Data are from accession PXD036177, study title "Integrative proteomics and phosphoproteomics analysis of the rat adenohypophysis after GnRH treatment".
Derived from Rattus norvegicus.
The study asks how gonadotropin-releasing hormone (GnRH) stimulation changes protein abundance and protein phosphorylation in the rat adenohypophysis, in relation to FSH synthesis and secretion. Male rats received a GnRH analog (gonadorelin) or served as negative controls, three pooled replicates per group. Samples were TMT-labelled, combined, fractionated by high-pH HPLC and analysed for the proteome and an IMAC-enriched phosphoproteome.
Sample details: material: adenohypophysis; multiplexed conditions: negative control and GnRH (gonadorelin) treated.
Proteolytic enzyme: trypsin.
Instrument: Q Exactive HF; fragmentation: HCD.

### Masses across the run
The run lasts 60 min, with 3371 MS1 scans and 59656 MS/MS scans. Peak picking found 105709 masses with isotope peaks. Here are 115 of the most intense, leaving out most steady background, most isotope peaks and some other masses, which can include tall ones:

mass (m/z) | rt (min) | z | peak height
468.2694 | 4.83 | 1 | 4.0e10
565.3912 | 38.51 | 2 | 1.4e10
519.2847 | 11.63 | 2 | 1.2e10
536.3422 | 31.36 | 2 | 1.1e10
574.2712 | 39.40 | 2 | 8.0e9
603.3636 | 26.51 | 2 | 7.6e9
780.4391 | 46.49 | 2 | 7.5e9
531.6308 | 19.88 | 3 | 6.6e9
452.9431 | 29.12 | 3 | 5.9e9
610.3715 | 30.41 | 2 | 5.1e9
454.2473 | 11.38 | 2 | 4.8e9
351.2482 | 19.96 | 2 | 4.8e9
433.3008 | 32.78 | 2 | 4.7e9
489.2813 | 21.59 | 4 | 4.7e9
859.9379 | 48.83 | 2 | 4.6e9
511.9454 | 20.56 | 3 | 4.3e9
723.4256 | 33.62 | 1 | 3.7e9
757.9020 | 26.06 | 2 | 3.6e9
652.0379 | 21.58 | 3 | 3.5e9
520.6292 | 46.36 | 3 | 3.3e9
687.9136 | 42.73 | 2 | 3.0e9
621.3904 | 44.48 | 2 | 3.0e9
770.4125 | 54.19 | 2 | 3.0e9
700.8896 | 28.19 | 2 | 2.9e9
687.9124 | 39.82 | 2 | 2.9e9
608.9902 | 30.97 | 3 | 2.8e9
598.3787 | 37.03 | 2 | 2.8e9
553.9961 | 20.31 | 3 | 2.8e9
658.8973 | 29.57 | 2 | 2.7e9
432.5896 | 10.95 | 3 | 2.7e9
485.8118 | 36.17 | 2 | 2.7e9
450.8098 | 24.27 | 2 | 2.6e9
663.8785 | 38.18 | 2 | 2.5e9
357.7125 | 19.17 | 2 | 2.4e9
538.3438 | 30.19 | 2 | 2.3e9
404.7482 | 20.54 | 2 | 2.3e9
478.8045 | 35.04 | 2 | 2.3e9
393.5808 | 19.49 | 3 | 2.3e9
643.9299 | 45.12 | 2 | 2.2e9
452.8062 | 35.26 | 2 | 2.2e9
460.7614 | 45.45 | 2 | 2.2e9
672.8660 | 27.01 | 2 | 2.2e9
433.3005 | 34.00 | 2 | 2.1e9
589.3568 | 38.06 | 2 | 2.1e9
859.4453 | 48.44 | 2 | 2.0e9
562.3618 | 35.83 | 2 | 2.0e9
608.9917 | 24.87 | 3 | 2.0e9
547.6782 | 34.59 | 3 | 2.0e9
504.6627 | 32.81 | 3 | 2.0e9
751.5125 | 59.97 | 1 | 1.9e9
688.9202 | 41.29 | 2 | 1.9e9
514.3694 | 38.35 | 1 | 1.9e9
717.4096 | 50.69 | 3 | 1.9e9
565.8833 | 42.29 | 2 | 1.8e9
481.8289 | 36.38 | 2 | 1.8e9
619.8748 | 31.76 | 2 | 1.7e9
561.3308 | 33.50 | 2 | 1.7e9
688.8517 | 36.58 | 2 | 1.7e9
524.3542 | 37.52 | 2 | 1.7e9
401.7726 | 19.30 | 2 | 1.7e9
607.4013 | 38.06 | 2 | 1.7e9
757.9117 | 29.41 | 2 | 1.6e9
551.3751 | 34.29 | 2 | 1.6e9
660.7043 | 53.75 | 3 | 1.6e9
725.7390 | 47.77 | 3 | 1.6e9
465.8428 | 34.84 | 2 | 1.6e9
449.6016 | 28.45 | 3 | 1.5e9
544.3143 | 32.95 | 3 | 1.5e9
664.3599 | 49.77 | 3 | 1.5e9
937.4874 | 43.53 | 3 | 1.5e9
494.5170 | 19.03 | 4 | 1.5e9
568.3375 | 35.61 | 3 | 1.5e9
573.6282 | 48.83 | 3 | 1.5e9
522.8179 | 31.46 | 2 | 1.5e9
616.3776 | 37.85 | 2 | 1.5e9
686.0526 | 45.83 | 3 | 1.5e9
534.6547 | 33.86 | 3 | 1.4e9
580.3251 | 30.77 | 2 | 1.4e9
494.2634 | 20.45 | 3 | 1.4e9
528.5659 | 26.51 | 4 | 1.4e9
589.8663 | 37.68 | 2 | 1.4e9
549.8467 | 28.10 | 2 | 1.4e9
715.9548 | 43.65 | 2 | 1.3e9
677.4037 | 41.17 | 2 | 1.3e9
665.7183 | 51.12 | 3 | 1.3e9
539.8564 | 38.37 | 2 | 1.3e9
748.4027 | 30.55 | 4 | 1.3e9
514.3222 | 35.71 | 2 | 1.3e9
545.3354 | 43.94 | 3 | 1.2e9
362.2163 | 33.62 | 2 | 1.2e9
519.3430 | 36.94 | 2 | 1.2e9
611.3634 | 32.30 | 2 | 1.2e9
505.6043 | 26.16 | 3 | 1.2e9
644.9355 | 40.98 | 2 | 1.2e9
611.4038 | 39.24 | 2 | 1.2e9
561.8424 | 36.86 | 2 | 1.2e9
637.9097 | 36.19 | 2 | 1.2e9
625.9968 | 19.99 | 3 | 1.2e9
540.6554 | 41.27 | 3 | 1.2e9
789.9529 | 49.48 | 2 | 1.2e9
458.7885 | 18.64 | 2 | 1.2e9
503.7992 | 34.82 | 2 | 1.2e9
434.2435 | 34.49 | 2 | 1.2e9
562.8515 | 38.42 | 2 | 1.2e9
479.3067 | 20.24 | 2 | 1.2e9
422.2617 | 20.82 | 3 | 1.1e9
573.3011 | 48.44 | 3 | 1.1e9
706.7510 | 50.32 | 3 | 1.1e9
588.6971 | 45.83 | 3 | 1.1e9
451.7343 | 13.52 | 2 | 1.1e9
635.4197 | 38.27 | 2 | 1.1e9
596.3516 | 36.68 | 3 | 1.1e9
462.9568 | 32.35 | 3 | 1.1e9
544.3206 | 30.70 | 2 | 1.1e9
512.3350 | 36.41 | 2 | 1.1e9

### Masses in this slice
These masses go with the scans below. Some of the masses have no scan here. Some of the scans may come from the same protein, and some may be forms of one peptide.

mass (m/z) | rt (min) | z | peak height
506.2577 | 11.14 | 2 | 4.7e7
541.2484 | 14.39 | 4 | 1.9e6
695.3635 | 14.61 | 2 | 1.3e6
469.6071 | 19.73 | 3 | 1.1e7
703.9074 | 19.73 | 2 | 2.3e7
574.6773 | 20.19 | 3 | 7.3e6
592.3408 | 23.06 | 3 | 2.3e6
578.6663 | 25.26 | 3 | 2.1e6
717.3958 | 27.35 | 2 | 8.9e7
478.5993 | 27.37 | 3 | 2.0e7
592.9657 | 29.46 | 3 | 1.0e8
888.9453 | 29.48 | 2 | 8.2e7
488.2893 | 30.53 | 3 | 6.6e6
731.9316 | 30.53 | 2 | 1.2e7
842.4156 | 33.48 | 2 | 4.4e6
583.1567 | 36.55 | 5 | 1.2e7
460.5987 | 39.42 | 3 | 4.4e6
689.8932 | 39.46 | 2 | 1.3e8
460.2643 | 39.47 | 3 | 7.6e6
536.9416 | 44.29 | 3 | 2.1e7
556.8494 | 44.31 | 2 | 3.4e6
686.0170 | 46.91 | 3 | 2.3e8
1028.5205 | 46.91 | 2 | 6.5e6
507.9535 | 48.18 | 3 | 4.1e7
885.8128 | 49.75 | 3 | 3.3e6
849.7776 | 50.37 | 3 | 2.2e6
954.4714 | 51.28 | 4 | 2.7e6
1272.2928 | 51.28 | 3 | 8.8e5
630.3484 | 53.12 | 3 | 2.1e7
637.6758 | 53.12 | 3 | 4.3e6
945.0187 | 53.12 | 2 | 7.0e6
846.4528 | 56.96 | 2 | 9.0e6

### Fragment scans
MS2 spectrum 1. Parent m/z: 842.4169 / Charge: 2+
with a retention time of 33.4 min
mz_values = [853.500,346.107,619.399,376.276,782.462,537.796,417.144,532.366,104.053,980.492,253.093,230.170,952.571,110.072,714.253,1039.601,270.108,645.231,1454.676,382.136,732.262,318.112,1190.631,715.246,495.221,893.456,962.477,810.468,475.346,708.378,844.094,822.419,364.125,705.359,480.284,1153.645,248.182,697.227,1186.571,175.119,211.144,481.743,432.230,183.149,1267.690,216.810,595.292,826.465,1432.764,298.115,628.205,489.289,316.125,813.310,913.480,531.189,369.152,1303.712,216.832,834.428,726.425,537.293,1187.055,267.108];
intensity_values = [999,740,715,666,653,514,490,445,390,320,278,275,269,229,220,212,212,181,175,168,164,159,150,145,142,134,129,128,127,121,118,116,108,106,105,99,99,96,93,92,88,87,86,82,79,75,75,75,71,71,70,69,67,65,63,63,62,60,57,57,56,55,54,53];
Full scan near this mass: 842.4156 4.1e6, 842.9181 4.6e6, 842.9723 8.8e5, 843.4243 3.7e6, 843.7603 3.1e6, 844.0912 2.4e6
Rank 1: (ac)-GDMANNSVAYSGVK(tmt) - confident
Source protein: Plasma membrane calcium-transporting ATPase 1 (Atp2b1, P11505)
Interpreted peaks:
376.276,y(1) +K(tmt)
475.346,y(2) +V
532.366,y(3) +G
619.399,y(4) +S
782.462,y(5) +Y
853.500,y(6) +A
952.571,y(7) +V
1039.601,y(8) +S
1153.645,y(9) +N
1267.690,y(10) +N
346.107,b(3) +(ac)-GDM
417.144,b(4) +A
531.189,b(5) +N
645.231,b(6) +N
732.262,b(7) +S
628.205,b(6)-NH3
714.253,b(7)-H2O
318.112,a(3)
298.115,int. NNS-H2O
316.125,int. NNS
104.053,immonium M
230.170,intact tag

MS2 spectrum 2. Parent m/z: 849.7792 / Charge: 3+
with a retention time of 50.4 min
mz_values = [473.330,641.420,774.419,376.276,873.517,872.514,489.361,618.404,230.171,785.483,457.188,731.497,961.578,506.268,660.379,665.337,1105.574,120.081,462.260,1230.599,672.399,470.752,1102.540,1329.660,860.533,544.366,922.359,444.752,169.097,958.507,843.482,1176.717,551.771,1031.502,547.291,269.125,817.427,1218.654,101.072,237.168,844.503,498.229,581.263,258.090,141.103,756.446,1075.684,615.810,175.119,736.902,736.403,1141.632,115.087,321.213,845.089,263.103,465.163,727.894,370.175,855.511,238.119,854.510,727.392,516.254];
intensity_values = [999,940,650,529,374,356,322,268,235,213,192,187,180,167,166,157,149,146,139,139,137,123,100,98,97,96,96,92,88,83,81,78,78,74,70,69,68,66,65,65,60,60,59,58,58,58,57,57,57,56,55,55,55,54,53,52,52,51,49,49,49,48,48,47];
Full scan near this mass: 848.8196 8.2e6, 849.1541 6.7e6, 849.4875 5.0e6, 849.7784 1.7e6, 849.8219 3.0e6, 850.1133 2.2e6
Rank 1: (tmt)-MWINPC(cam)AQVIFDSDPAPK(tmt) - confident
Source protein: RNA polymerase II-associated factor 1 homolog (Paf1, Q4V886)
Interpreted peaks:
376.276,y(1) +K(tmt)
473.330,y(2) +P
237.168,y(2) 2+
544.366,y(3) +A
641.420,y(4) +P
321.213,y(4) 2+
756.446,y(5) +D
843.482,y(6) +S
958.507,y(7) +D
1105.574,y(8) +F
1218.654,y(9) +I
547.291,b(2) +(tmt)-MW
660.379,b(3) +I
774.419,b(4) +N
1031.502,b(6) +PC(cam)
1102.540,b(7) +A
1230.599,b(8) +Q
1329.660,b(9) +V
470.752,y(7)-H2O 2+
141.103,int. PA-CO
169.097,int. PA
258.090,int. PC(cam)
263.103,int. FD
457.188,int. PC(cam)AQ
465.163,int. FDSD
101.072,immonium Q
120.081,immonium F
230.171,intact tag

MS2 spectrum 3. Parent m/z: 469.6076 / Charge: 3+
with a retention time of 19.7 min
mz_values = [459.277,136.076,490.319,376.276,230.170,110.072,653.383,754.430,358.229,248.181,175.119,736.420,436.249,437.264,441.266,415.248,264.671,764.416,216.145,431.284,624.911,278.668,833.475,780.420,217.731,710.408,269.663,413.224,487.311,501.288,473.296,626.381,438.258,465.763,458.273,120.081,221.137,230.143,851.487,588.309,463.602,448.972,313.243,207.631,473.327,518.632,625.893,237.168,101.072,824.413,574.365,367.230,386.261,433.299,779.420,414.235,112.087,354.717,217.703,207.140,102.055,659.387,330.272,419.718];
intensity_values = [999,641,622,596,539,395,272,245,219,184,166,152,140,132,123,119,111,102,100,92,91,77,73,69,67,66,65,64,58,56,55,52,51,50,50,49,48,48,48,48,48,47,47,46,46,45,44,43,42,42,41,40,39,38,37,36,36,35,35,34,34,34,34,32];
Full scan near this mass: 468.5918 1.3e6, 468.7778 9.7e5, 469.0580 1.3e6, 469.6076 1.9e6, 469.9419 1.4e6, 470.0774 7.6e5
Rank 1: (tmt)-QTPPTYNK(tmt) - confident
Source protein: V-type proton ATPase 116 kDa subunit a 1 (Atp6v0a1, P25286)
Interpreted peaks:
376.276,y(1) +K(tmt)
490.319,y(2) +N
851.487,y(5) +PTY
358.229,b(1) +(tmt)-Q
459.277,b(2) +T
653.383,b(4) +PP
754.430,b(5) +T
473.296,y(2)-NH3
833.475,y(5)-H2O
465.763,y(6)-H2O 2+
441.266,b(2)-H2O
736.420,b(5)-H2O
431.284,a(2)
463.602,parent-H2O 3+
101.072,immonium Q
136.076,immonium Y
230.170,intact tag

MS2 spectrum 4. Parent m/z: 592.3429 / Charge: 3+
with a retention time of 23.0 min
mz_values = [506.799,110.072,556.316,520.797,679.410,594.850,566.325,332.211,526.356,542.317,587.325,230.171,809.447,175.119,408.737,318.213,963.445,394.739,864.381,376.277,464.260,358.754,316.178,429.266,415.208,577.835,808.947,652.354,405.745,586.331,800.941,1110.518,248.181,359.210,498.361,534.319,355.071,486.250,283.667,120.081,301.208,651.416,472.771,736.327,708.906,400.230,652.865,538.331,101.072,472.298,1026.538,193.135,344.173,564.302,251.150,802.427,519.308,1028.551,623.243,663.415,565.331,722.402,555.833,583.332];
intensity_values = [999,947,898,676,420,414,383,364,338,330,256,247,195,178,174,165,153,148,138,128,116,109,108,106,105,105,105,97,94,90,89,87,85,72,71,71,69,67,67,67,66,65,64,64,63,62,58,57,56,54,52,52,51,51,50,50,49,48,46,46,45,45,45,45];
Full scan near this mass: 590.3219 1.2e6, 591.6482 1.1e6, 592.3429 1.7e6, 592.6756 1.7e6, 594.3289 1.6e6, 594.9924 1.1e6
Rank 1: (tmt)-EIN(deam)TNQEALK(tmt)R - possible
Source protein: V-type proton ATPase 116 kDa subunit a 1 (Atp6v0a1, P25286), if the peptide is right
Interpreted peaks:
175.119,y(1) +R
358.754,y(4) 2+ +ALK(tmt)
594.850,y(8) 2+
708.906,y(10) 2+ +IN(deam)
359.210,b(1) +(tmt)-E
472.298,b(2) +I
587.325,b(3) +N(deam)
101.072,immonium Q
230.171,intact tag

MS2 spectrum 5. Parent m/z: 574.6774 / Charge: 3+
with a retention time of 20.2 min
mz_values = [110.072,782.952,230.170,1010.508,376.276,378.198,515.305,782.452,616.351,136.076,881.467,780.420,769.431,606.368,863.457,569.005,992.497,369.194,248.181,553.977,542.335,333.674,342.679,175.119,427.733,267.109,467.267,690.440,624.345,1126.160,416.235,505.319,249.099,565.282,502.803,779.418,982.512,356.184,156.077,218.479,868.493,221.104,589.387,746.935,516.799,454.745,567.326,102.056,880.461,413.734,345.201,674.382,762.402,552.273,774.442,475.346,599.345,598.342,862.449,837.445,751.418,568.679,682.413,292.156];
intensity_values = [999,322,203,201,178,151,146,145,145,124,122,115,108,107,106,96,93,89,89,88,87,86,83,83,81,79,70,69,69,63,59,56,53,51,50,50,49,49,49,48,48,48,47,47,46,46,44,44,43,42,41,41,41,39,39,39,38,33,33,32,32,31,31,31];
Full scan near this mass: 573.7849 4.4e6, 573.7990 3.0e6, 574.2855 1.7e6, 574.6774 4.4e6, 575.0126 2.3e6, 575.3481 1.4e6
Rank 1: (tmt)-EK(tmt)GC(cam)VTNVK(tmt) - probable
Source protein: Cathepsin S (Ctss, Q02765)
Interpreted peaks:
376.276,y(1) +K(tmt)
475.346,y(2) +V
589.387,y(3) +N
690.440,y(4) +T
682.413,y(8) 2+
467.267,b(4) 2+
516.799,b(5) 2+ +V
567.326,b(6) 2+ +T
624.345,b(7) 2+ +N
568.679,parent-H2O 3+
569.005,parent-NH3 3+
102.056,immonium E
230.170,intact tag

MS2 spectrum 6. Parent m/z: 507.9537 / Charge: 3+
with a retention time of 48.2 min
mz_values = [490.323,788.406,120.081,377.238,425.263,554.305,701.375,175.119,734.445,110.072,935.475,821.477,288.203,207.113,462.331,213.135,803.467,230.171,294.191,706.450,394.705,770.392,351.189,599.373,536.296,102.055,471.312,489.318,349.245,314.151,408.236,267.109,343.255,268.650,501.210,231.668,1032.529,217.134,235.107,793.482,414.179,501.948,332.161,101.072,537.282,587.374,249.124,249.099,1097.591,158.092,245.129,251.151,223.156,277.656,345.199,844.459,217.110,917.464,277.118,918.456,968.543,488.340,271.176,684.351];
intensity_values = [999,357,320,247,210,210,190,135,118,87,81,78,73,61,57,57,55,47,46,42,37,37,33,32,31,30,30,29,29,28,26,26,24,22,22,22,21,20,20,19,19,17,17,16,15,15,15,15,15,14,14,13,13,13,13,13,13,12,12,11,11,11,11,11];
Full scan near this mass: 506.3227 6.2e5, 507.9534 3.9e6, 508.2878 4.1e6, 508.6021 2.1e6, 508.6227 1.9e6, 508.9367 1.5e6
Rank 1: (tmt)-FLPFSFEHIR - confident
Source protein: V-type proton ATPase 116 kDa subunit a 1 (Atp6v0a1, P25286)
Interpreted peaks:
175.119,y(1) +R
288.203,y(2) +I
425.263,y(3) +H
213.135,y(3) 2+
554.305,y(4) +E
277.656,y(4) 2+
701.375,y(5) +F
351.189,y(5) 2+
788.406,y(6) +S
394.705,y(6) 2+
935.475,y(7) +F
1032.529,y(8) +P
377.238,b(1) +(tmt)-F
490.323,b(2) +L
587.374,b(3) +P
734.445,b(4) +F
821.477,b(5) +S
968.543,b(6) +F
1097.591,b(7) +E
158.092,y(1)-NH3
271.176,y(2)-NH3
408.236,y(3)-NH3
536.296,y(4)-H2O
537.282,y(4)-NH3
268.650,y(4)-H2O 2+
684.351,y(5)-NH3
770.392,y(6)-H2O
917.464,y(7)-H2O
918.456,y(7)-NH3
803.467,b(5)-H2O
349.245,a(1)
462.331,a(2)
706.450,a(4)
793.482,a(5)
501.948,parent-H2O 3+
207.113,int. FS-CO
217.134,int. PF-CO
223.156,int. HI-CO
235.107,int. FS
245.129,int. PF
249.099,int. EH-H2O
249.124,int. FE-CO
251.151,int. HI
267.109,int. EH
277.118,int. FE
314.151,int. PFS-H2O
332.161,int. PFS
414.179,int. FEH
501.210,int. SFEH
102.055,immonium E
110.072,immonium H
120.081,immonium F
230.171,intact tag

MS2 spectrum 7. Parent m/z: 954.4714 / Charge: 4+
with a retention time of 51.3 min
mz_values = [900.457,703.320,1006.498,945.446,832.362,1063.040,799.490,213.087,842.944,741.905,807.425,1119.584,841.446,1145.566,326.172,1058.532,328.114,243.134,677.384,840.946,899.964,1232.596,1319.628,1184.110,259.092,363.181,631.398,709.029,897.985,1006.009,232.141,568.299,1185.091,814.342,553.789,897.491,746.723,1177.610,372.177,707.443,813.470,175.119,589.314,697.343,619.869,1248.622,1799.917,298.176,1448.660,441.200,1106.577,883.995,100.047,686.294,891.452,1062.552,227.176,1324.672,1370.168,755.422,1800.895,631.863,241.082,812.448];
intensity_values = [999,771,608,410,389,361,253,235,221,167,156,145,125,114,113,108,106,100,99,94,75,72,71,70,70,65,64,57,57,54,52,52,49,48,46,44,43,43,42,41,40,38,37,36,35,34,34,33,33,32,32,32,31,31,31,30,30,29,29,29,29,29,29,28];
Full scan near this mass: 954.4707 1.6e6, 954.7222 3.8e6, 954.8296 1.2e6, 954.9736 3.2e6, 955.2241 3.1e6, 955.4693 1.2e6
Rank 1: (tmt)-K(tmt)TQQFFDEMADPDLLEESSSLLEPNEMGR - confident
Source protein: V-type proton ATPase 116 kDa subunit a 1 (Atp6v0a1, P25286)
Interpreted peaks:
175.119,y(1) +R
232.141,y(2) +G
363.181,y(3) +M
703.320,y(6) +PNE
832.362,y(7) +E
945.446,y(8) +L
1058.532,y(9) +L
1145.566,y(10) +S
1232.596,y(11) +S
1319.628,y(12) +S
1448.660,y(13) +E
619.869,b(6) 2+
677.384,b(7) 2+ +D
741.905,b(8) 2+ +E
807.425,b(9) 2+ +M
842.944,b(10) 2+ +A
1799.917,b(11) +D
900.457,b(11) 2+
1006.498,b(13) 2+ +PD
1063.040,b(14) 2+ +L
1119.584,b(15) 2+ +L
1184.110,b(16) 2+ +E
1248.622,b(17) 2+ +E
686.294,y(6)-NH3
891.452,b(11)-H2O 2+
1370.168,b(20)-H2O 2+
213.087,int. DP
227.176,int. LL
241.082,int. EE-H2O
243.134,int. LE
259.092,int. EE
326.172,int. PDL
328.114,int. DPD
372.177,int. LEE
441.200,int. DPDL
568.299,int. PDLLE
697.343,int. PDLLEE

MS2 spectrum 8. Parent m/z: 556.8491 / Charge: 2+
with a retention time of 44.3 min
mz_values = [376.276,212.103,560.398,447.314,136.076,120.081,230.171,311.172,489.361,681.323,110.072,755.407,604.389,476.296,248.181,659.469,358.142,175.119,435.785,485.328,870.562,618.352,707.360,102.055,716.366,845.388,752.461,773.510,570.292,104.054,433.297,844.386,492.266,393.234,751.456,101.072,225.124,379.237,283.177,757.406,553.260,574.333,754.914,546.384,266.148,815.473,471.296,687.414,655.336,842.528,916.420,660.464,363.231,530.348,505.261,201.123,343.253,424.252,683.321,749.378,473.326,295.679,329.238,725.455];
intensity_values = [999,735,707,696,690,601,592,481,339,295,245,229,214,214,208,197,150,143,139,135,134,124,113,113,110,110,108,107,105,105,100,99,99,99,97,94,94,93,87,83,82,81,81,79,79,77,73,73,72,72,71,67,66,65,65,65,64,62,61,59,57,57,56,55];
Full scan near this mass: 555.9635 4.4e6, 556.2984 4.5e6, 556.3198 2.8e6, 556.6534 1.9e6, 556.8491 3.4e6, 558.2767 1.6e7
Rank 1: (ac)-TVPNVLAK(tmt) - confident
Source protein: Breast cancer anti-estrogen resistance protein 1 (Bcar1, A6IZA6)
Interpreted peaks:
376.276,y(1) +K(tmt)
447.314,y(2) +A
560.398,y(3) +L
659.469,y(4) +V
773.510,y(5) +N
870.562,y(6) +P
435.785,y(6) 2+
225.124,b(2)-H2O
311.172,int. VPN
230.171,intact tag

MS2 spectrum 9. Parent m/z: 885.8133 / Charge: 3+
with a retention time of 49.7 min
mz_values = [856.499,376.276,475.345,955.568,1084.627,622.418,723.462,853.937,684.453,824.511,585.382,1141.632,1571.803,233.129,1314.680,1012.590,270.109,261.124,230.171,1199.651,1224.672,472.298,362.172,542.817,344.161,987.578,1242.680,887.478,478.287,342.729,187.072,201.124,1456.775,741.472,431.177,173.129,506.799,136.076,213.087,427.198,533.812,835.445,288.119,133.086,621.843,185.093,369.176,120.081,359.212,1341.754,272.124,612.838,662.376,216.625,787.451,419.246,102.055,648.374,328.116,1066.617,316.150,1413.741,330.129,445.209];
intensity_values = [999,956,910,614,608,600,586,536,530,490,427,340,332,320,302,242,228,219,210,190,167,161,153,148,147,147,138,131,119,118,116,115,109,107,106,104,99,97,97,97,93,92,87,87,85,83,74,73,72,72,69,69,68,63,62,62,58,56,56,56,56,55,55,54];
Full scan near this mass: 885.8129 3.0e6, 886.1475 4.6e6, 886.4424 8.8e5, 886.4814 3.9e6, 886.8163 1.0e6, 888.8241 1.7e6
Rank 1: (tmt)-EILVGDVGQ(deam)TVDDPYTTFVK(tmt) - confident
Source protein: Cofilin-1 (Cfl1, P45592)
Interpreted peaks:
376.276,y(1) +K(tmt)
475.345,y(2) +V
622.418,y(3) +F
723.462,y(4) +T
824.511,y(5) +T
987.578,y(6) +Y
1084.627,y(7) +P
542.817,y(7) 2+
1199.651,y(8) +D
1314.680,y(9) +D
1413.741,y(10) +V
359.212,b(1) +(tmt)-E
472.298,b(2) +I
585.382,b(3) +L
684.453,b(4) +V
741.472,b(5) +G
856.499,b(6) +D
955.568,b(7) +V
1012.590,b(8) +G
1141.632,b(9) +Q(deam)
1242.680,b(10) +T
1341.754,b(11) +V
1456.775,b(12) +D
1571.803,b(13) +D
1066.617,y(7)-H2O
533.812,y(7)-H2O 2+
1224.672,b(10)-H2O
173.129,int. TV-CO
185.093,int. DP-CO
187.072,int. GQ(deam)
201.124,int. TV
213.087,int. DP
233.129,int. PY-CO
261.124,int. PY
270.109,int. GQ(deam)T-H2O
272.124,int. VGD
288.119,int. GQ(deam)T
316.150,int. TVD
328.116,int. DDP
330.129,int. VDD
344.161,int. PYT-H2O
362.172,int. PYT
431.177,int. TVDD
102.055,immonium E
120.081,immonium F
136.076,immonium Y
230.171,intact tag

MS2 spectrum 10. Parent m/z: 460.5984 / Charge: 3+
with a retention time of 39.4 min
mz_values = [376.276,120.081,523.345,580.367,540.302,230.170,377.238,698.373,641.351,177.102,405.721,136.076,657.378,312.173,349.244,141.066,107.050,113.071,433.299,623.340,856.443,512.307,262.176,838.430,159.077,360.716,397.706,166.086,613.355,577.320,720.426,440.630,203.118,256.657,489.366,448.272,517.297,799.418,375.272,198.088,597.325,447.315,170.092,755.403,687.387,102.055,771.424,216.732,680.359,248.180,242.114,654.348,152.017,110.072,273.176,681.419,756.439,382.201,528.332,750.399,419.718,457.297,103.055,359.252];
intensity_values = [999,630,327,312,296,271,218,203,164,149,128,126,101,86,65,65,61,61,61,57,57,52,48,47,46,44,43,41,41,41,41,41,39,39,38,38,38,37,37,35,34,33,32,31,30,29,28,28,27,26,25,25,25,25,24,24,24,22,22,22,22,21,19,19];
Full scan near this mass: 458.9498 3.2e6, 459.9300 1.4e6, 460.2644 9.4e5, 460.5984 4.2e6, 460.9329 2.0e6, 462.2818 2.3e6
Rank 1: (tmt)-FYTGTGFK(tmt) via the M+1 peak - confident
Source protein: V-type proton ATPase 116 kDa subunit a 1 (Atp6v0a1, P25286)
Interpreted peaks:
376.276,y(1) +K(tmt)
523.345,y(2) +F
262.176,y(2) 2+
580.367,y(3) +G
681.419,y(4) +T
377.238,b(1) +(tmt)-F
540.302,b(2) +Y
641.351,b(3) +T
698.373,b(4) +G
799.418,b(5) +T
856.443,b(6) +G
359.252,y(1)-NH3
720.426,y(5)-H2O
360.716,y(5)-H2O 2+
623.340,b(3)-H2O
680.359,b(4)-H2O
838.430,b(6)-H2O
349.244,a(1)
512.307,a(2)
613.355,a(3)
771.424,a(5)
141.066,int. TG-H2O
159.077,int. TG
120.081,immonium F
136.076,immonium Y
230.170,intact tag

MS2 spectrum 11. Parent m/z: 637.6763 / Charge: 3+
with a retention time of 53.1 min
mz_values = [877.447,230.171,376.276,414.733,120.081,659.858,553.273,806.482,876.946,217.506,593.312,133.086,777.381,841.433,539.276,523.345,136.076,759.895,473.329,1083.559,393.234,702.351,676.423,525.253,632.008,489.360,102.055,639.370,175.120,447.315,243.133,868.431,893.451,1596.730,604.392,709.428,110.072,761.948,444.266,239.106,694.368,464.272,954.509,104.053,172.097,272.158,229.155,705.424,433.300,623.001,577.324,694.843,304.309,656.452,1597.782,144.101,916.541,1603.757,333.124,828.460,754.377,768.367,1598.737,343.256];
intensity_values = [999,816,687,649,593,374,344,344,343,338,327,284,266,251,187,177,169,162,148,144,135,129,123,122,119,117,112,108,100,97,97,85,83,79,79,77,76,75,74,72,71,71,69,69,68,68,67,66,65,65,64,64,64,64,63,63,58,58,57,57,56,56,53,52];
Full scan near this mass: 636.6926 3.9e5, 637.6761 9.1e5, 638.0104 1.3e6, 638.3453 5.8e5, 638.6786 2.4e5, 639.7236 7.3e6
Rank 1: none found

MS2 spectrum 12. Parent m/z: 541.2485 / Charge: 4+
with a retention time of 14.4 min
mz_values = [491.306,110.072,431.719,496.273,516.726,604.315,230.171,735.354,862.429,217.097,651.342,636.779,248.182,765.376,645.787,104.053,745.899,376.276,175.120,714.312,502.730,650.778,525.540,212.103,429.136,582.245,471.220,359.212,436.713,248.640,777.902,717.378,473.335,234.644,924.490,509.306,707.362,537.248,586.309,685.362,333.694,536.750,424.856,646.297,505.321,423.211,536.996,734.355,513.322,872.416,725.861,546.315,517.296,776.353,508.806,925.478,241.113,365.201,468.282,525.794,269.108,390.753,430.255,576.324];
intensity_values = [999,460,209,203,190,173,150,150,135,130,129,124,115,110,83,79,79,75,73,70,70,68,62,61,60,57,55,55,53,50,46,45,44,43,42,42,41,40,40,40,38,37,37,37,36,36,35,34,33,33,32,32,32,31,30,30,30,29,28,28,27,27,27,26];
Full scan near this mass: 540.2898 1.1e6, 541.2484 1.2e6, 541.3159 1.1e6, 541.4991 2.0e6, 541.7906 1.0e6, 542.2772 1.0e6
Rank 1: (tmt)-EASSMHC(cam)MHPNC(cam)K(tmt)D - confident
Source protein: Prostaglandin E synthase 2 (Predicted), isoform CRA_a (Ptges2_predicted, A6JU63)
Interpreted peaks:
491.306,y(2) +K(tmt)D
651.342,y(3) +C(cam)
765.376,y(4) +N
862.429,y(5) +P
431.719,y(5) 2+
645.787,y(8) 2+ +C(cam)MH
714.312,y(9) 2+ +H
359.212,b(1) +(tmt)-E
430.255,b(2) +A
604.315,b(4) +SS
735.354,b(5) +M
872.416,b(6) +H
436.713,b(6) 2+
516.726,b(7) 2+ +C(cam)
582.245,b(8) 2+ +M
650.778,b(9) 2+ +H
423.211,y(5)-NH3 2+
636.779,y(8)-H2O 2+
586.309,b(4)-H2O
576.324,a(4)
707.362,a(5)
536.750,parent-H2O 4+
536.996,parent-NH3 4+
212.103,int. PN
241.113,int. MH-CO
269.108,int. MH
429.136,int. MHC(cam)
104.053,immonium M
110.072,immonium H
230.171,intact tag
537.248,parent-NH3 4+ iso1

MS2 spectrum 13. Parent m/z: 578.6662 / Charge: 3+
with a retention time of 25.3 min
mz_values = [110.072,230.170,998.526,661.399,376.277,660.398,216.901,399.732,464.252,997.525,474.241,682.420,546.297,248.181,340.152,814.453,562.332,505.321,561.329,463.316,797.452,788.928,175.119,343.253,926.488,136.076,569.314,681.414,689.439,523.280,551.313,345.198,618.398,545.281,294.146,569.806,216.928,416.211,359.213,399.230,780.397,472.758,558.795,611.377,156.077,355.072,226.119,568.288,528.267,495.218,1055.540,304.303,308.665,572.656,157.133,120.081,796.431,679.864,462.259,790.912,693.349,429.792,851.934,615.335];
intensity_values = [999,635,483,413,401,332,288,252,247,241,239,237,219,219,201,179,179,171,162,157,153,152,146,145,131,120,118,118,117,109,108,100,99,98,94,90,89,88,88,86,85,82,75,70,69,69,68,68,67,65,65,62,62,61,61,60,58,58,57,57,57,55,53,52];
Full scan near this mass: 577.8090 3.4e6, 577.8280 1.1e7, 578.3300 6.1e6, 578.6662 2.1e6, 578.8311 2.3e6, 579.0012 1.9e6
Rank 1: (tmt)-DRDSQITAIEK(tmt) - confident
Source protein: RNA polymerase II-associated factor 1 homolog (Paf1, Q4V886)
Interpreted peaks:
376.277,y(1) +K(tmt)
505.321,y(2) +E
618.398,y(3) +I
689.439,y(4) +A
345.198,b(1) +(tmt)-D
308.665,b(3) 2+ +RD
416.211,b(5) 2+ +SQ
472.758,b(6) 2+ +I
523.280,b(7) 2+ +T
558.795,b(8) 2+ +A
615.335,b(9) 2+ +I
679.864,b(10) 2+ +E
551.313,y(8)-NH3 2+
926.488,b(6)-H2O
572.656,parent-H2O 3+
230.170,intact tag

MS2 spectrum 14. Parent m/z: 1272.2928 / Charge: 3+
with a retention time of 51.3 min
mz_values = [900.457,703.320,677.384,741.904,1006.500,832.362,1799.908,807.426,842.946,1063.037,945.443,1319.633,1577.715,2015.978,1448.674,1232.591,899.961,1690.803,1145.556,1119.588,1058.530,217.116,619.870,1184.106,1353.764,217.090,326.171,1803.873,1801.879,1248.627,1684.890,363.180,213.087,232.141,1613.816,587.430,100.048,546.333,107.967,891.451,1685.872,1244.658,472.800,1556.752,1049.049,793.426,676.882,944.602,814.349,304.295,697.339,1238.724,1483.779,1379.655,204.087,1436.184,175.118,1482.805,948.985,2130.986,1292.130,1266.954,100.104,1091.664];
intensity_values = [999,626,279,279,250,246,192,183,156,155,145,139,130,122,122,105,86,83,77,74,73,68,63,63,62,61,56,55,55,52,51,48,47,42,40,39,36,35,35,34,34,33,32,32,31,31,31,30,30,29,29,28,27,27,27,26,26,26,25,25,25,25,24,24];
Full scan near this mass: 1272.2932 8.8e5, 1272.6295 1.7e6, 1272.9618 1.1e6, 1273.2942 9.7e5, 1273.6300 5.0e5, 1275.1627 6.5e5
Same neutral mass as scan 7, at another charge and at about the same time. The peaks in common include that scan's y(6), y(7), y(8), y(9), y(10), y(11), y(12) and y(13).
Rank 1: (tmt)-K(tmt)TQQFFDEMADPDLLEESSSLLEPNEMGR - confident
Source protein: V-type proton ATPase 116 kDa subunit a 1 (Atp6v0a1, P25286)
Interpreted peaks:
175.118,y(1) +R
232.141,y(2) +G
363.180,y(3) +M
703.320,y(6) +PNE
832.362,y(7) +E
945.443,y(8) +L
1058.530,y(9) +L
1145.556,y(10) +S
1232.591,y(11) +S
1319.633,y(12) +S
1448.674,y(13) +E
1577.715,y(14) +E
1690.803,y(15) +L
1803.873,y(16) +L
2015.978,y(18) +PD
2130.986,y(19) +D
587.430,b(1) +(tmt)-K(tmt)
944.602,b(4) +TQQ
472.800,b(4) 2+
1091.664,b(5) +F
546.333,b(5) 2+
1238.724,b(6) +F
619.870,b(6) 2+
1353.764,b(7) +D
677.384,b(7) 2+
1482.805,b(8) +E
741.904,b(8) 2+
807.426,b(9) 2+ +M
1684.890,b(10) +A
842.946,b(10) 2+
1799.908,b(11) +D
900.457,b(11) 2+
948.985,b(12) 2+ +P
1006.500,b(13) 2+ +D
1063.037,b(14) 2+ +L
1119.588,b(15) 2+ +L
1184.106,b(16) 2+ +E
1248.627,b(17) 2+ +E
1292.130,b(18) 2+ +S
814.349,y(7)-H2O
891.451,b(11)-H2O 2+
213.087,int. DP
326.171,int. PDL
697.339,int. PDLLEE

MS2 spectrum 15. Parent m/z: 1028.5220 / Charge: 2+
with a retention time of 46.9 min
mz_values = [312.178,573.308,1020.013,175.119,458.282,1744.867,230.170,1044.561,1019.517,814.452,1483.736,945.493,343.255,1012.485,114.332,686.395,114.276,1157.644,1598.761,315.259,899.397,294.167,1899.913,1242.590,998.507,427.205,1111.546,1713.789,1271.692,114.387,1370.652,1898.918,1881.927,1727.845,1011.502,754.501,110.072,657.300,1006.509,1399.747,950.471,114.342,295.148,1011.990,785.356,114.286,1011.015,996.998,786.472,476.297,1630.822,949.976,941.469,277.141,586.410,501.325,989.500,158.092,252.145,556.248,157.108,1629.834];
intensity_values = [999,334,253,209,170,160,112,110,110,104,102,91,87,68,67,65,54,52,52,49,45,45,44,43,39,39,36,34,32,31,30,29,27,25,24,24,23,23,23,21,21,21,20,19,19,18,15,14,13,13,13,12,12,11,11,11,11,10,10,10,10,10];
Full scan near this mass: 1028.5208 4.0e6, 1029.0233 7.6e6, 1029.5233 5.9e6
Rank 1: (tmt)-IDDLQMVLNQTEDHR - confident
Source protein: V-type proton ATPase 116 kDa subunit a 1 (Atp6v0a1, P25286)
Interpreted peaks:
175.119,y(1) +R
312.178,y(2) +H
427.205,y(3) +D
556.248,y(4) +E
657.300,y(5) +T
785.356,y(6) +Q
899.397,y(7) +N
1012.485,y(8) +L
1111.546,y(9) +V
1242.590,y(10) +M
1370.652,y(11) +Q
1483.736,y(12) +L
1598.761,y(13) +D
1713.789,y(14) +D
343.255,b(1) +(tmt)-I
458.282,b(2) +D
573.308,b(3) +D
686.395,b(4) +L
814.452,b(5) +Q
945.493,b(6) +M
1044.561,b(7) +V
1157.644,b(8) +L
1271.692,b(9) +N
1399.747,b(10) +Q
1629.834,b(12) +TE
1744.867,b(13) +D
1881.927,b(14) +H
941.469,b(14) 2+
157.108,y(1)-H2O
158.092,y(1)-NH3
294.167,y(2)-H2O
295.148,y(2)-NH3
1727.845,b(13)-NH3
315.259,a(1)
1019.517,parent-H2O 2+
1020.013,parent-NH3 2+
110.072,immonium H
230.170,intact tag

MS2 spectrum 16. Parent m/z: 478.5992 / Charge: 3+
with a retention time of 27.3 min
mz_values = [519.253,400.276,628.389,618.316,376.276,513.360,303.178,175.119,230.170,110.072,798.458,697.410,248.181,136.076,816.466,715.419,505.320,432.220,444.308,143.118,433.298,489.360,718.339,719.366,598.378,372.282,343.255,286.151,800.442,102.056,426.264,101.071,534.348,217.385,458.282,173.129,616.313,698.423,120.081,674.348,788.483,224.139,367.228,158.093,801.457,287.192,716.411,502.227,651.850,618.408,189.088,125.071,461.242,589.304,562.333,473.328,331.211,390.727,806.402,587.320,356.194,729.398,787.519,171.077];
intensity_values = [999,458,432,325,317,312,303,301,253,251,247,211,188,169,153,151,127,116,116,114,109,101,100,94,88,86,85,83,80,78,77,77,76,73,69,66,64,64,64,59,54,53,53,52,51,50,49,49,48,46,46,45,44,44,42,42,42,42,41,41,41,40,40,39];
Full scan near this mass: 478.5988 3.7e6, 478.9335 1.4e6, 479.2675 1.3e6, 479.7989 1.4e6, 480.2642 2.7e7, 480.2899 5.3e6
Rank 1: (tmt)-GIIDSTVSEQR - confident
Source protein: Plasma membrane calcium-transporting ATPase 1 (Atp2b1, P11505)
Interpreted peaks:
175.119,y(1) +R
303.178,y(2) +Q
432.220,y(3) +E
519.253,y(4) +S
618.316,y(5) +V
719.366,y(6) +T
806.402,y(7) +S
287.192,b(1) +(tmt)-G
400.276,b(2) +I
513.360,b(3) +I
628.389,b(4) +D
715.419,b(5) +S
816.466,b(6) +T
158.093,y(1)-NH3
286.151,y(2)-NH3
502.227,y(4)-NH3
697.410,b(5)-H2O
798.458,b(6)-H2O
372.282,a(2)
171.077,int. ST-H2O
189.088,int. ST
101.071,immonium Q
102.056,immonium E
230.170,intact tag

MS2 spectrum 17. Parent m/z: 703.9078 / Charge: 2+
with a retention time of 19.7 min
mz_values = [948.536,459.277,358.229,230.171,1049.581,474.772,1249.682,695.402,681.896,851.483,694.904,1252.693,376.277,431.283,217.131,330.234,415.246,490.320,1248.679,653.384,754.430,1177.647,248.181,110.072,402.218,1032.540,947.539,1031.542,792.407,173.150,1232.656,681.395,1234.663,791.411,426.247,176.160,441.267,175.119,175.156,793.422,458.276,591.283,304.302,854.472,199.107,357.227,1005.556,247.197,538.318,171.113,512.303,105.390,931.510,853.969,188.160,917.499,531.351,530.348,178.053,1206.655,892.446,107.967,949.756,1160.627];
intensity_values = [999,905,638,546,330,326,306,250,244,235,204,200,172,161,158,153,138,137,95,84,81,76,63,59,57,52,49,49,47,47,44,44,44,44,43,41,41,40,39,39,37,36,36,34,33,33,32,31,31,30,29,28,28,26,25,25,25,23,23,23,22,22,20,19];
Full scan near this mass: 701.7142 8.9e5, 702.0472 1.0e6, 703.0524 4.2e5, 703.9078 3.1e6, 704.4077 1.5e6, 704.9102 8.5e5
The same neutral mass as scan 3, in a different charge state and at about the same time. The peaks in common include that scan's b(1), b(2), b(4), b(5), y(1), y(2) and y(5).
Rank 1: (tmt)-QTPPTYNK(tmt) - confident
Source protein: V-type proton ATPase 116 kDa subunit a 1 (Atp6v0a1, P25286)
Interpreted peaks:
376.277,y(1) +K(tmt)
490.320,y(2) +N
851.483,y(5) +PTY
426.247,y(5) 2+
948.536,y(6) +P
474.772,y(6) 2+
1049.581,y(7) +T
358.229,b(1) +(tmt)-Q
459.277,b(2) +T
653.384,b(4) +PP
754.430,b(5) +T
917.499,b(6) +Y
1031.542,b(7) +N
931.510,y(6)-NH3
441.267,b(2)-H2O
538.318,b(3)-H2O
330.234,a(1)
431.283,a(2)
694.904,parent-H2O 2+
171.113,int. TP-CO
199.107,int. TP
230.171,intact tag
695.402,parent-H2O 2+ iso1
1032.540,b(7) iso1

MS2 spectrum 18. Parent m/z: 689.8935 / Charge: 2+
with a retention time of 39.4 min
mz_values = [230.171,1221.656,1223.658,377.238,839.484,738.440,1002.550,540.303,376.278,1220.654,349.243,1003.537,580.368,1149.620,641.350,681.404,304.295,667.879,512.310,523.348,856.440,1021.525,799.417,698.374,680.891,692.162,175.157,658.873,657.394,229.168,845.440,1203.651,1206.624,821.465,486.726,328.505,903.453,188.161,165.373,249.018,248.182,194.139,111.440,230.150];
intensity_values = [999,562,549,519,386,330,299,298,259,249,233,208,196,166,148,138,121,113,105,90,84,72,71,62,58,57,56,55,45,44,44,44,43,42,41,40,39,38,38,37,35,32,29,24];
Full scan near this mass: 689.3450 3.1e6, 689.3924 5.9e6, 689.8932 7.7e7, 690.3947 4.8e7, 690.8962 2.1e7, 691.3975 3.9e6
Rank 1: (tmt)-FYTGTGFK(tmt) - confident
Source protein: V-type proton ATPase 116 kDa subunit a 1 (Atp6v0a1, P25286)
Interpreted peaks:
376.278,y(1) +K(tmt)
523.348,y(2) +F
580.368,y(3) +G
681.404,y(4) +T
738.440,y(5) +G
839.484,y(6) +T
1002.550,y(7) +Y
377.238,b(1) +(tmt)-F
540.303,b(2) +Y
641.350,b(3) +T
698.374,b(4) +G
799.417,b(5) +T
856.440,b(6) +G
821.465,y(6)-H2O
349.243,a(1)
512.310,a(2)
680.891,parent-H2O 2+
230.171,intact tag

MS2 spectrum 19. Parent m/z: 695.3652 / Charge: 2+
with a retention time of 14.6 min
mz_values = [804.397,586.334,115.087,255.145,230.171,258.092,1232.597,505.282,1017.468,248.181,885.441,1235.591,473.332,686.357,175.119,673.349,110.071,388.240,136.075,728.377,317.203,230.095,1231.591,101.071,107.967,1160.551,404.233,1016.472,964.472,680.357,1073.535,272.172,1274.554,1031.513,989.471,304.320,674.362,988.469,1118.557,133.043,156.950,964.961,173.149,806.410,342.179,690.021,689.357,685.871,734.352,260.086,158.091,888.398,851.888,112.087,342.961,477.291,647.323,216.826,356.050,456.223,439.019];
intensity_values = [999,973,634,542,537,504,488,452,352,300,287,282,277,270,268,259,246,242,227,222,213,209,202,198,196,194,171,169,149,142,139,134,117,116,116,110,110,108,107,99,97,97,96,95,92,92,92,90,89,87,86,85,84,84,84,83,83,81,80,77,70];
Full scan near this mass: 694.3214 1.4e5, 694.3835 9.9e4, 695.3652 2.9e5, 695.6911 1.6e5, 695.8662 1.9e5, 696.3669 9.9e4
Rank 1: (tmt)-SSTPSDINSPR - confident
Source protein: Kazrin (Kazn, Q5FWS6)
Interpreted peaks:
175.119,y(1) +R
272.172,y(2) +P
586.334,y(5) +INS
885.441,y(8) +PSD
1073.535,y(10) +ST
317.203,b(1) +(tmt)-S
404.233,b(2) +S
505.282,b(3) +T
689.357,b(5) +PS
804.397,b(6) +D
1031.513,b(8) +IN
1118.557,b(9) +S
158.091,y(1)-NH3
255.145,y(2)-NH3
342.179,y(3)-NH3
456.223,y(4)-NH3
477.291,a(3)
686.357,parent-H2O 2+
112.087,immonium R-NH3
230.171,intact tag

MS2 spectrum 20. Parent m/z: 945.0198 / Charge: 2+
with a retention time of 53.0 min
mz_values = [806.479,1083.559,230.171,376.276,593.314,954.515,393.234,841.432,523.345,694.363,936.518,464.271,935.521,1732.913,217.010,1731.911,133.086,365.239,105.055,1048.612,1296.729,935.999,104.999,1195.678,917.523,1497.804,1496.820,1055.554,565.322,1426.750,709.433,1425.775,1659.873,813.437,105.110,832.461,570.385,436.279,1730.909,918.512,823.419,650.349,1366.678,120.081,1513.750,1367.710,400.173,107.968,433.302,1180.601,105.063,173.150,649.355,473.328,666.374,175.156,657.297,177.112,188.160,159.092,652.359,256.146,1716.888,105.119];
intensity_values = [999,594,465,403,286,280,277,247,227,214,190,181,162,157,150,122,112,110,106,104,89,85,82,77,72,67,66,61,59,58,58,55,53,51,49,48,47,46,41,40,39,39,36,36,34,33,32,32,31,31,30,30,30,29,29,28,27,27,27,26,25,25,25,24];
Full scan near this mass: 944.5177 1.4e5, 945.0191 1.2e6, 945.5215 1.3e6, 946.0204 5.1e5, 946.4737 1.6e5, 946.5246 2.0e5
Rank 1: (tmt)-YAETFLEPWFK(tmt) - confident
Source protein: THUMP domain containing 1 (AABR07005588.1, A0ABK0LET2)
Interpreted peaks:
376.276,y(1) +K(tmt)
523.345,y(2) +F
709.433,y(3) +W
806.479,y(4) +P
935.521,y(5) +E
1048.612,y(6) +L
1195.678,y(7) +F
1296.729,y(8) +T
1425.775,y(9) +E
1496.820,y(10) +A
393.234,b(1) +(tmt)-Y
464.271,b(2) +A
593.314,b(3) +E
694.363,b(4) +T
841.432,b(5) +F
954.515,b(6) +L
1083.559,b(7) +E
1180.601,b(8) +P
1366.678,b(9) +W
1513.750,b(10) +F
917.523,y(5)-H2O
823.419,b(5)-H2O
365.239,a(1)
436.279,a(2)
565.322,a(3)
813.437,a(5)
936.518,parent-NH3 2+
120.081,immonium F
159.092,immonium W
230.171,intact tag

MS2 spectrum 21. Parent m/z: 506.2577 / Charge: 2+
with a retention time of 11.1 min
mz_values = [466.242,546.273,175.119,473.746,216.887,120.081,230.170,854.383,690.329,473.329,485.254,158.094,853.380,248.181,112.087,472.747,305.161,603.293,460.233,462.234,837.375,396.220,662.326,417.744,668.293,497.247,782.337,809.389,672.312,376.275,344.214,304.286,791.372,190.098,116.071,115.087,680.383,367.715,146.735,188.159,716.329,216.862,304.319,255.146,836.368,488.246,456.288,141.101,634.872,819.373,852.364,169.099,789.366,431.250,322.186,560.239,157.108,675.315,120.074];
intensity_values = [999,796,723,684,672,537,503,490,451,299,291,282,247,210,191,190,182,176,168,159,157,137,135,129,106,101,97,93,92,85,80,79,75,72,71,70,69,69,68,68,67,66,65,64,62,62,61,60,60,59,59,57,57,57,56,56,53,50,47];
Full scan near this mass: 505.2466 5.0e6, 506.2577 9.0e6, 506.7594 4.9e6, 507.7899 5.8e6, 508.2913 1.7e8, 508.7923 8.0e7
Rank 1: (tmt)-NSDGSFR - confident
Source protein: Plasma membrane calcium-transporting ATPase 1 (Atp2b1, P11505)
Interpreted peaks:
175.119,y(1) +R
322.186,y(2) +F
466.242,y(4) +GS
668.293,y(6) +SD
344.214,b(1) +(tmt)-N
431.250,b(2) +S
546.273,b(3) +D
603.293,b(4) +G
690.329,b(5) +S
157.108,y(1)-H2O
158.094,y(1)-NH3
305.161,y(2)-NH3
672.312,b(5)-H2O
819.373,b(6)-H2O
497.247,parent-H2O 2+
112.087,immonium R-NH3
120.081,immonium F
230.170,intact tag

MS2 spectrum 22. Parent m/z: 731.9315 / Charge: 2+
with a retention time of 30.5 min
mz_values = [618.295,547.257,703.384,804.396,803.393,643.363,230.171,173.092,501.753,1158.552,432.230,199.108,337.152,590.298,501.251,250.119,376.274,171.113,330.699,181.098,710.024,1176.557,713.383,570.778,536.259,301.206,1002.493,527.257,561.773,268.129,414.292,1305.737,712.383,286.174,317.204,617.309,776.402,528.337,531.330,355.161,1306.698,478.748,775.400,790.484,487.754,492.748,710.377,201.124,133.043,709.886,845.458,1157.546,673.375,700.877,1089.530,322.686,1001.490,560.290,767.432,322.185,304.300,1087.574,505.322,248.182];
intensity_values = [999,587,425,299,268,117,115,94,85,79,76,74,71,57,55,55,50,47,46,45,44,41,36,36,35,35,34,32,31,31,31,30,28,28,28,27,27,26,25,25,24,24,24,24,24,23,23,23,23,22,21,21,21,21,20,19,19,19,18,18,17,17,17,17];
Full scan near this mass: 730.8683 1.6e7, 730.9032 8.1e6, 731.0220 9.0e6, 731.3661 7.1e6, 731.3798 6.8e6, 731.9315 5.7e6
Rank 1: (tmt)-DSQITAIEK(tmt) - probable
Source protein: RNA polymerase II-associated factor 1 homolog (Paf1, Q4V886)
Interpreted peaks:
376.274,y(1) +K(tmt)
505.322,y(2) +E
790.484,y(5) +TAI
432.230,b(2) +(tmt)-DS
560.290,b(3) +Q
673.375,b(4) +I
845.458,b(6) +TA
1087.574,b(8) +IE
317.204,a(1)
230.171,intact tag

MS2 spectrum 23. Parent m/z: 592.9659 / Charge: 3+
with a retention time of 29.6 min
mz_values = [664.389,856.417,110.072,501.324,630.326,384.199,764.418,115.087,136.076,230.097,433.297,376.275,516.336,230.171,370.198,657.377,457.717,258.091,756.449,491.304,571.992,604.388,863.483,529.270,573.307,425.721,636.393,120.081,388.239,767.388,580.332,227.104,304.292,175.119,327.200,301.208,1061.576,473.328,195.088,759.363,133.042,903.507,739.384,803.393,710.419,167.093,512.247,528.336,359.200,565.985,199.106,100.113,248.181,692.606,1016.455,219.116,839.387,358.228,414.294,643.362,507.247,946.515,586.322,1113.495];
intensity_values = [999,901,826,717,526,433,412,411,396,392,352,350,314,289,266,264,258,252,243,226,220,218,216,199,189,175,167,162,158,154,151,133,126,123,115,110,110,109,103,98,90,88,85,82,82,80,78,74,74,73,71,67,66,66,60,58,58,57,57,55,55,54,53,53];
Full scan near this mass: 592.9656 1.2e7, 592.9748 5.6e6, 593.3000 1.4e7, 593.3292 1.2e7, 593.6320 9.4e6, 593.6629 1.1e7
Rank 1: (tmt)-ASLYPC(cam)PETPQER - confident
Source protein: V-type proton ATPase 116 kDa subunit a 1 (Atp6v0a1, P25286)
Interpreted peaks:
175.119,y(1) +R
529.270,y(4) +PQE
630.326,y(5) +T
759.363,y(6) +E
856.417,y(7) +P
1016.455,y(8) +C(cam)
1113.495,y(9) +P
301.208,b(1) +(tmt)-A
388.239,b(2) +S
501.324,b(3) +L
664.389,b(4) +Y
512.247,y(4)-NH3
839.387,y(7)-NH3
473.328,a(3)
636.393,a(4)
133.042,immonium C(cam)
136.076,immonium Y
230.171,intact tag

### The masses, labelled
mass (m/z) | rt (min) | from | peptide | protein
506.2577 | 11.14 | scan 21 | (tmt)-NSDGSFR | Atp2b1
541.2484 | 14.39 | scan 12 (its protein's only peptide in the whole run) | (tmt)-EASSMHC(cam)MHPNC(cam)K(tmt)D | Prostaglandin E synthase 2 (Predicted), isoform CRA_a (A6JU63) (rests on one peptide)
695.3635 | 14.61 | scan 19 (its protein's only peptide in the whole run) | (tmt)-SSTPSDINSPR | Kazn (rests on one peptide)
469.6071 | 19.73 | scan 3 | (tmt)-QTPPTYNK(tmt) | Atp6v0a1
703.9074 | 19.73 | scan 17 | (tmt)-QTPPTYNK(tmt) | Atp6v0a1
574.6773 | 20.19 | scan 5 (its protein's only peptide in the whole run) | (tmt)-EK(tmt)GC(cam)VTNVK(tmt) | Ctss (rests on one peptide)
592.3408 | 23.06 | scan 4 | (tmt)-EIN(deam)TNQEALK(tmt)R (only a guess) | Atp6v0a1, if the peptide is right
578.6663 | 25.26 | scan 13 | (tmt)-DRDSQITAIEK(tmt) | Paf1
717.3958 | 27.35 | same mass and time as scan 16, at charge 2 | (tmt)-GIIDSTVSEQR | Atp2b1
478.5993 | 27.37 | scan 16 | (tmt)-GIIDSTVSEQR | Atp2b1
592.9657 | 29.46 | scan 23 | (tmt)-ASLYPC(cam)PETPQER | Atp6v0a1
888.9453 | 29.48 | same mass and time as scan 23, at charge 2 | (tmt)-ASLYPC(cam)PETPQER | Atp6v0a1
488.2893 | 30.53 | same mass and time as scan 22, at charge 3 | (tmt)-DSQITAIEK(tmt) | Paf1
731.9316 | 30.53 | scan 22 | (tmt)-DSQITAIEK(tmt) | Paf1
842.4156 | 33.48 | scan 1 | (ac)-GDMANNSVAYSGVK(tmt) | Atp2b1
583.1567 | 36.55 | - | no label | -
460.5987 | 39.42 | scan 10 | (tmt)-FYTGTGFK(tmt) via the M+1 peak | Atp6v0a1
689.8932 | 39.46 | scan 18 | (tmt)-FYTGTGFK(tmt) | Atp6v0a1
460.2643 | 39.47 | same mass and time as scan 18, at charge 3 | (tmt)-FYTGTGFK(tmt) | Atp6v0a1
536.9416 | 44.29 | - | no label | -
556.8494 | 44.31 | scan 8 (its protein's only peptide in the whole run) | (ac)-TVPNVLAK(tmt) | Bcar1 (rests on one peptide)
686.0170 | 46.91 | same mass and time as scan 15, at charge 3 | (tmt)-IDDLQMVLNQTEDHR | Atp6v0a1
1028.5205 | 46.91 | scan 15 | (tmt)-IDDLQMVLNQTEDHR | Atp6v0a1
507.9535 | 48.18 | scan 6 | (tmt)-FLPFSFEHIR | Atp6v0a1
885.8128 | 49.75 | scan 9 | (tmt)-EILVGDVGQ(deam)TVDDPYTTFVK(tmt) | Cfl1
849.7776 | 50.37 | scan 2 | (tmt)-MWINPC(cam)AQVIFDSDPAPK(tmt) | Paf1
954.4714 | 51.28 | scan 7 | (tmt)-K(tmt)TQQFFDEMADPDLLEESSSLLEPNEMGR | Atp6v0a1
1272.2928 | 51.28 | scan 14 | (tmt)-K(tmt)TQQFFDEMADPDLLEESSSLLEPNEMGR | Atp6v0a1
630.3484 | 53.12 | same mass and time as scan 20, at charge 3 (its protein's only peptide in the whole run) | (tmt)-YAETFLEPWFK(tmt) | THUMP domain containing 1 (A0ABK0LET2) (rests on one peptide)
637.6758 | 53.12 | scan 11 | no label | -
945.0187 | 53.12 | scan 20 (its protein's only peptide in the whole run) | (tmt)-YAETFLEPWFK(tmt) | THUMP domain containing 1 (A0ABK0LET2) (rests on one peptide)
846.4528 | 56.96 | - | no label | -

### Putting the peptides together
- Scans 1, 16 and 21: 3 peptides of Plasma membrane calcium-transporting ATPase 1 (Atp2b1, P11505). These scans cover residues 2-15, 591-597 and 779-789 of its 1220 residues.
- Scans 2, 13 and 22: 3 peptides of RNA polymerase II-associated factor 1 homolog (Paf1, Q4V886). These scans cover residues 171-181 and 213-230 of its 535 residues.
- Scans 3, 6, 7, 10, 14, 15, 17, 18 and 23: 6 peptides of V-type proton ATPase 116 kDa subunit a 1 (Atp6v0a1, P25286). These scans cover residues 134-162, 242-254, 265-279, 359-366 and 815-832 of its 838 residues. Scan 4 may belong here too.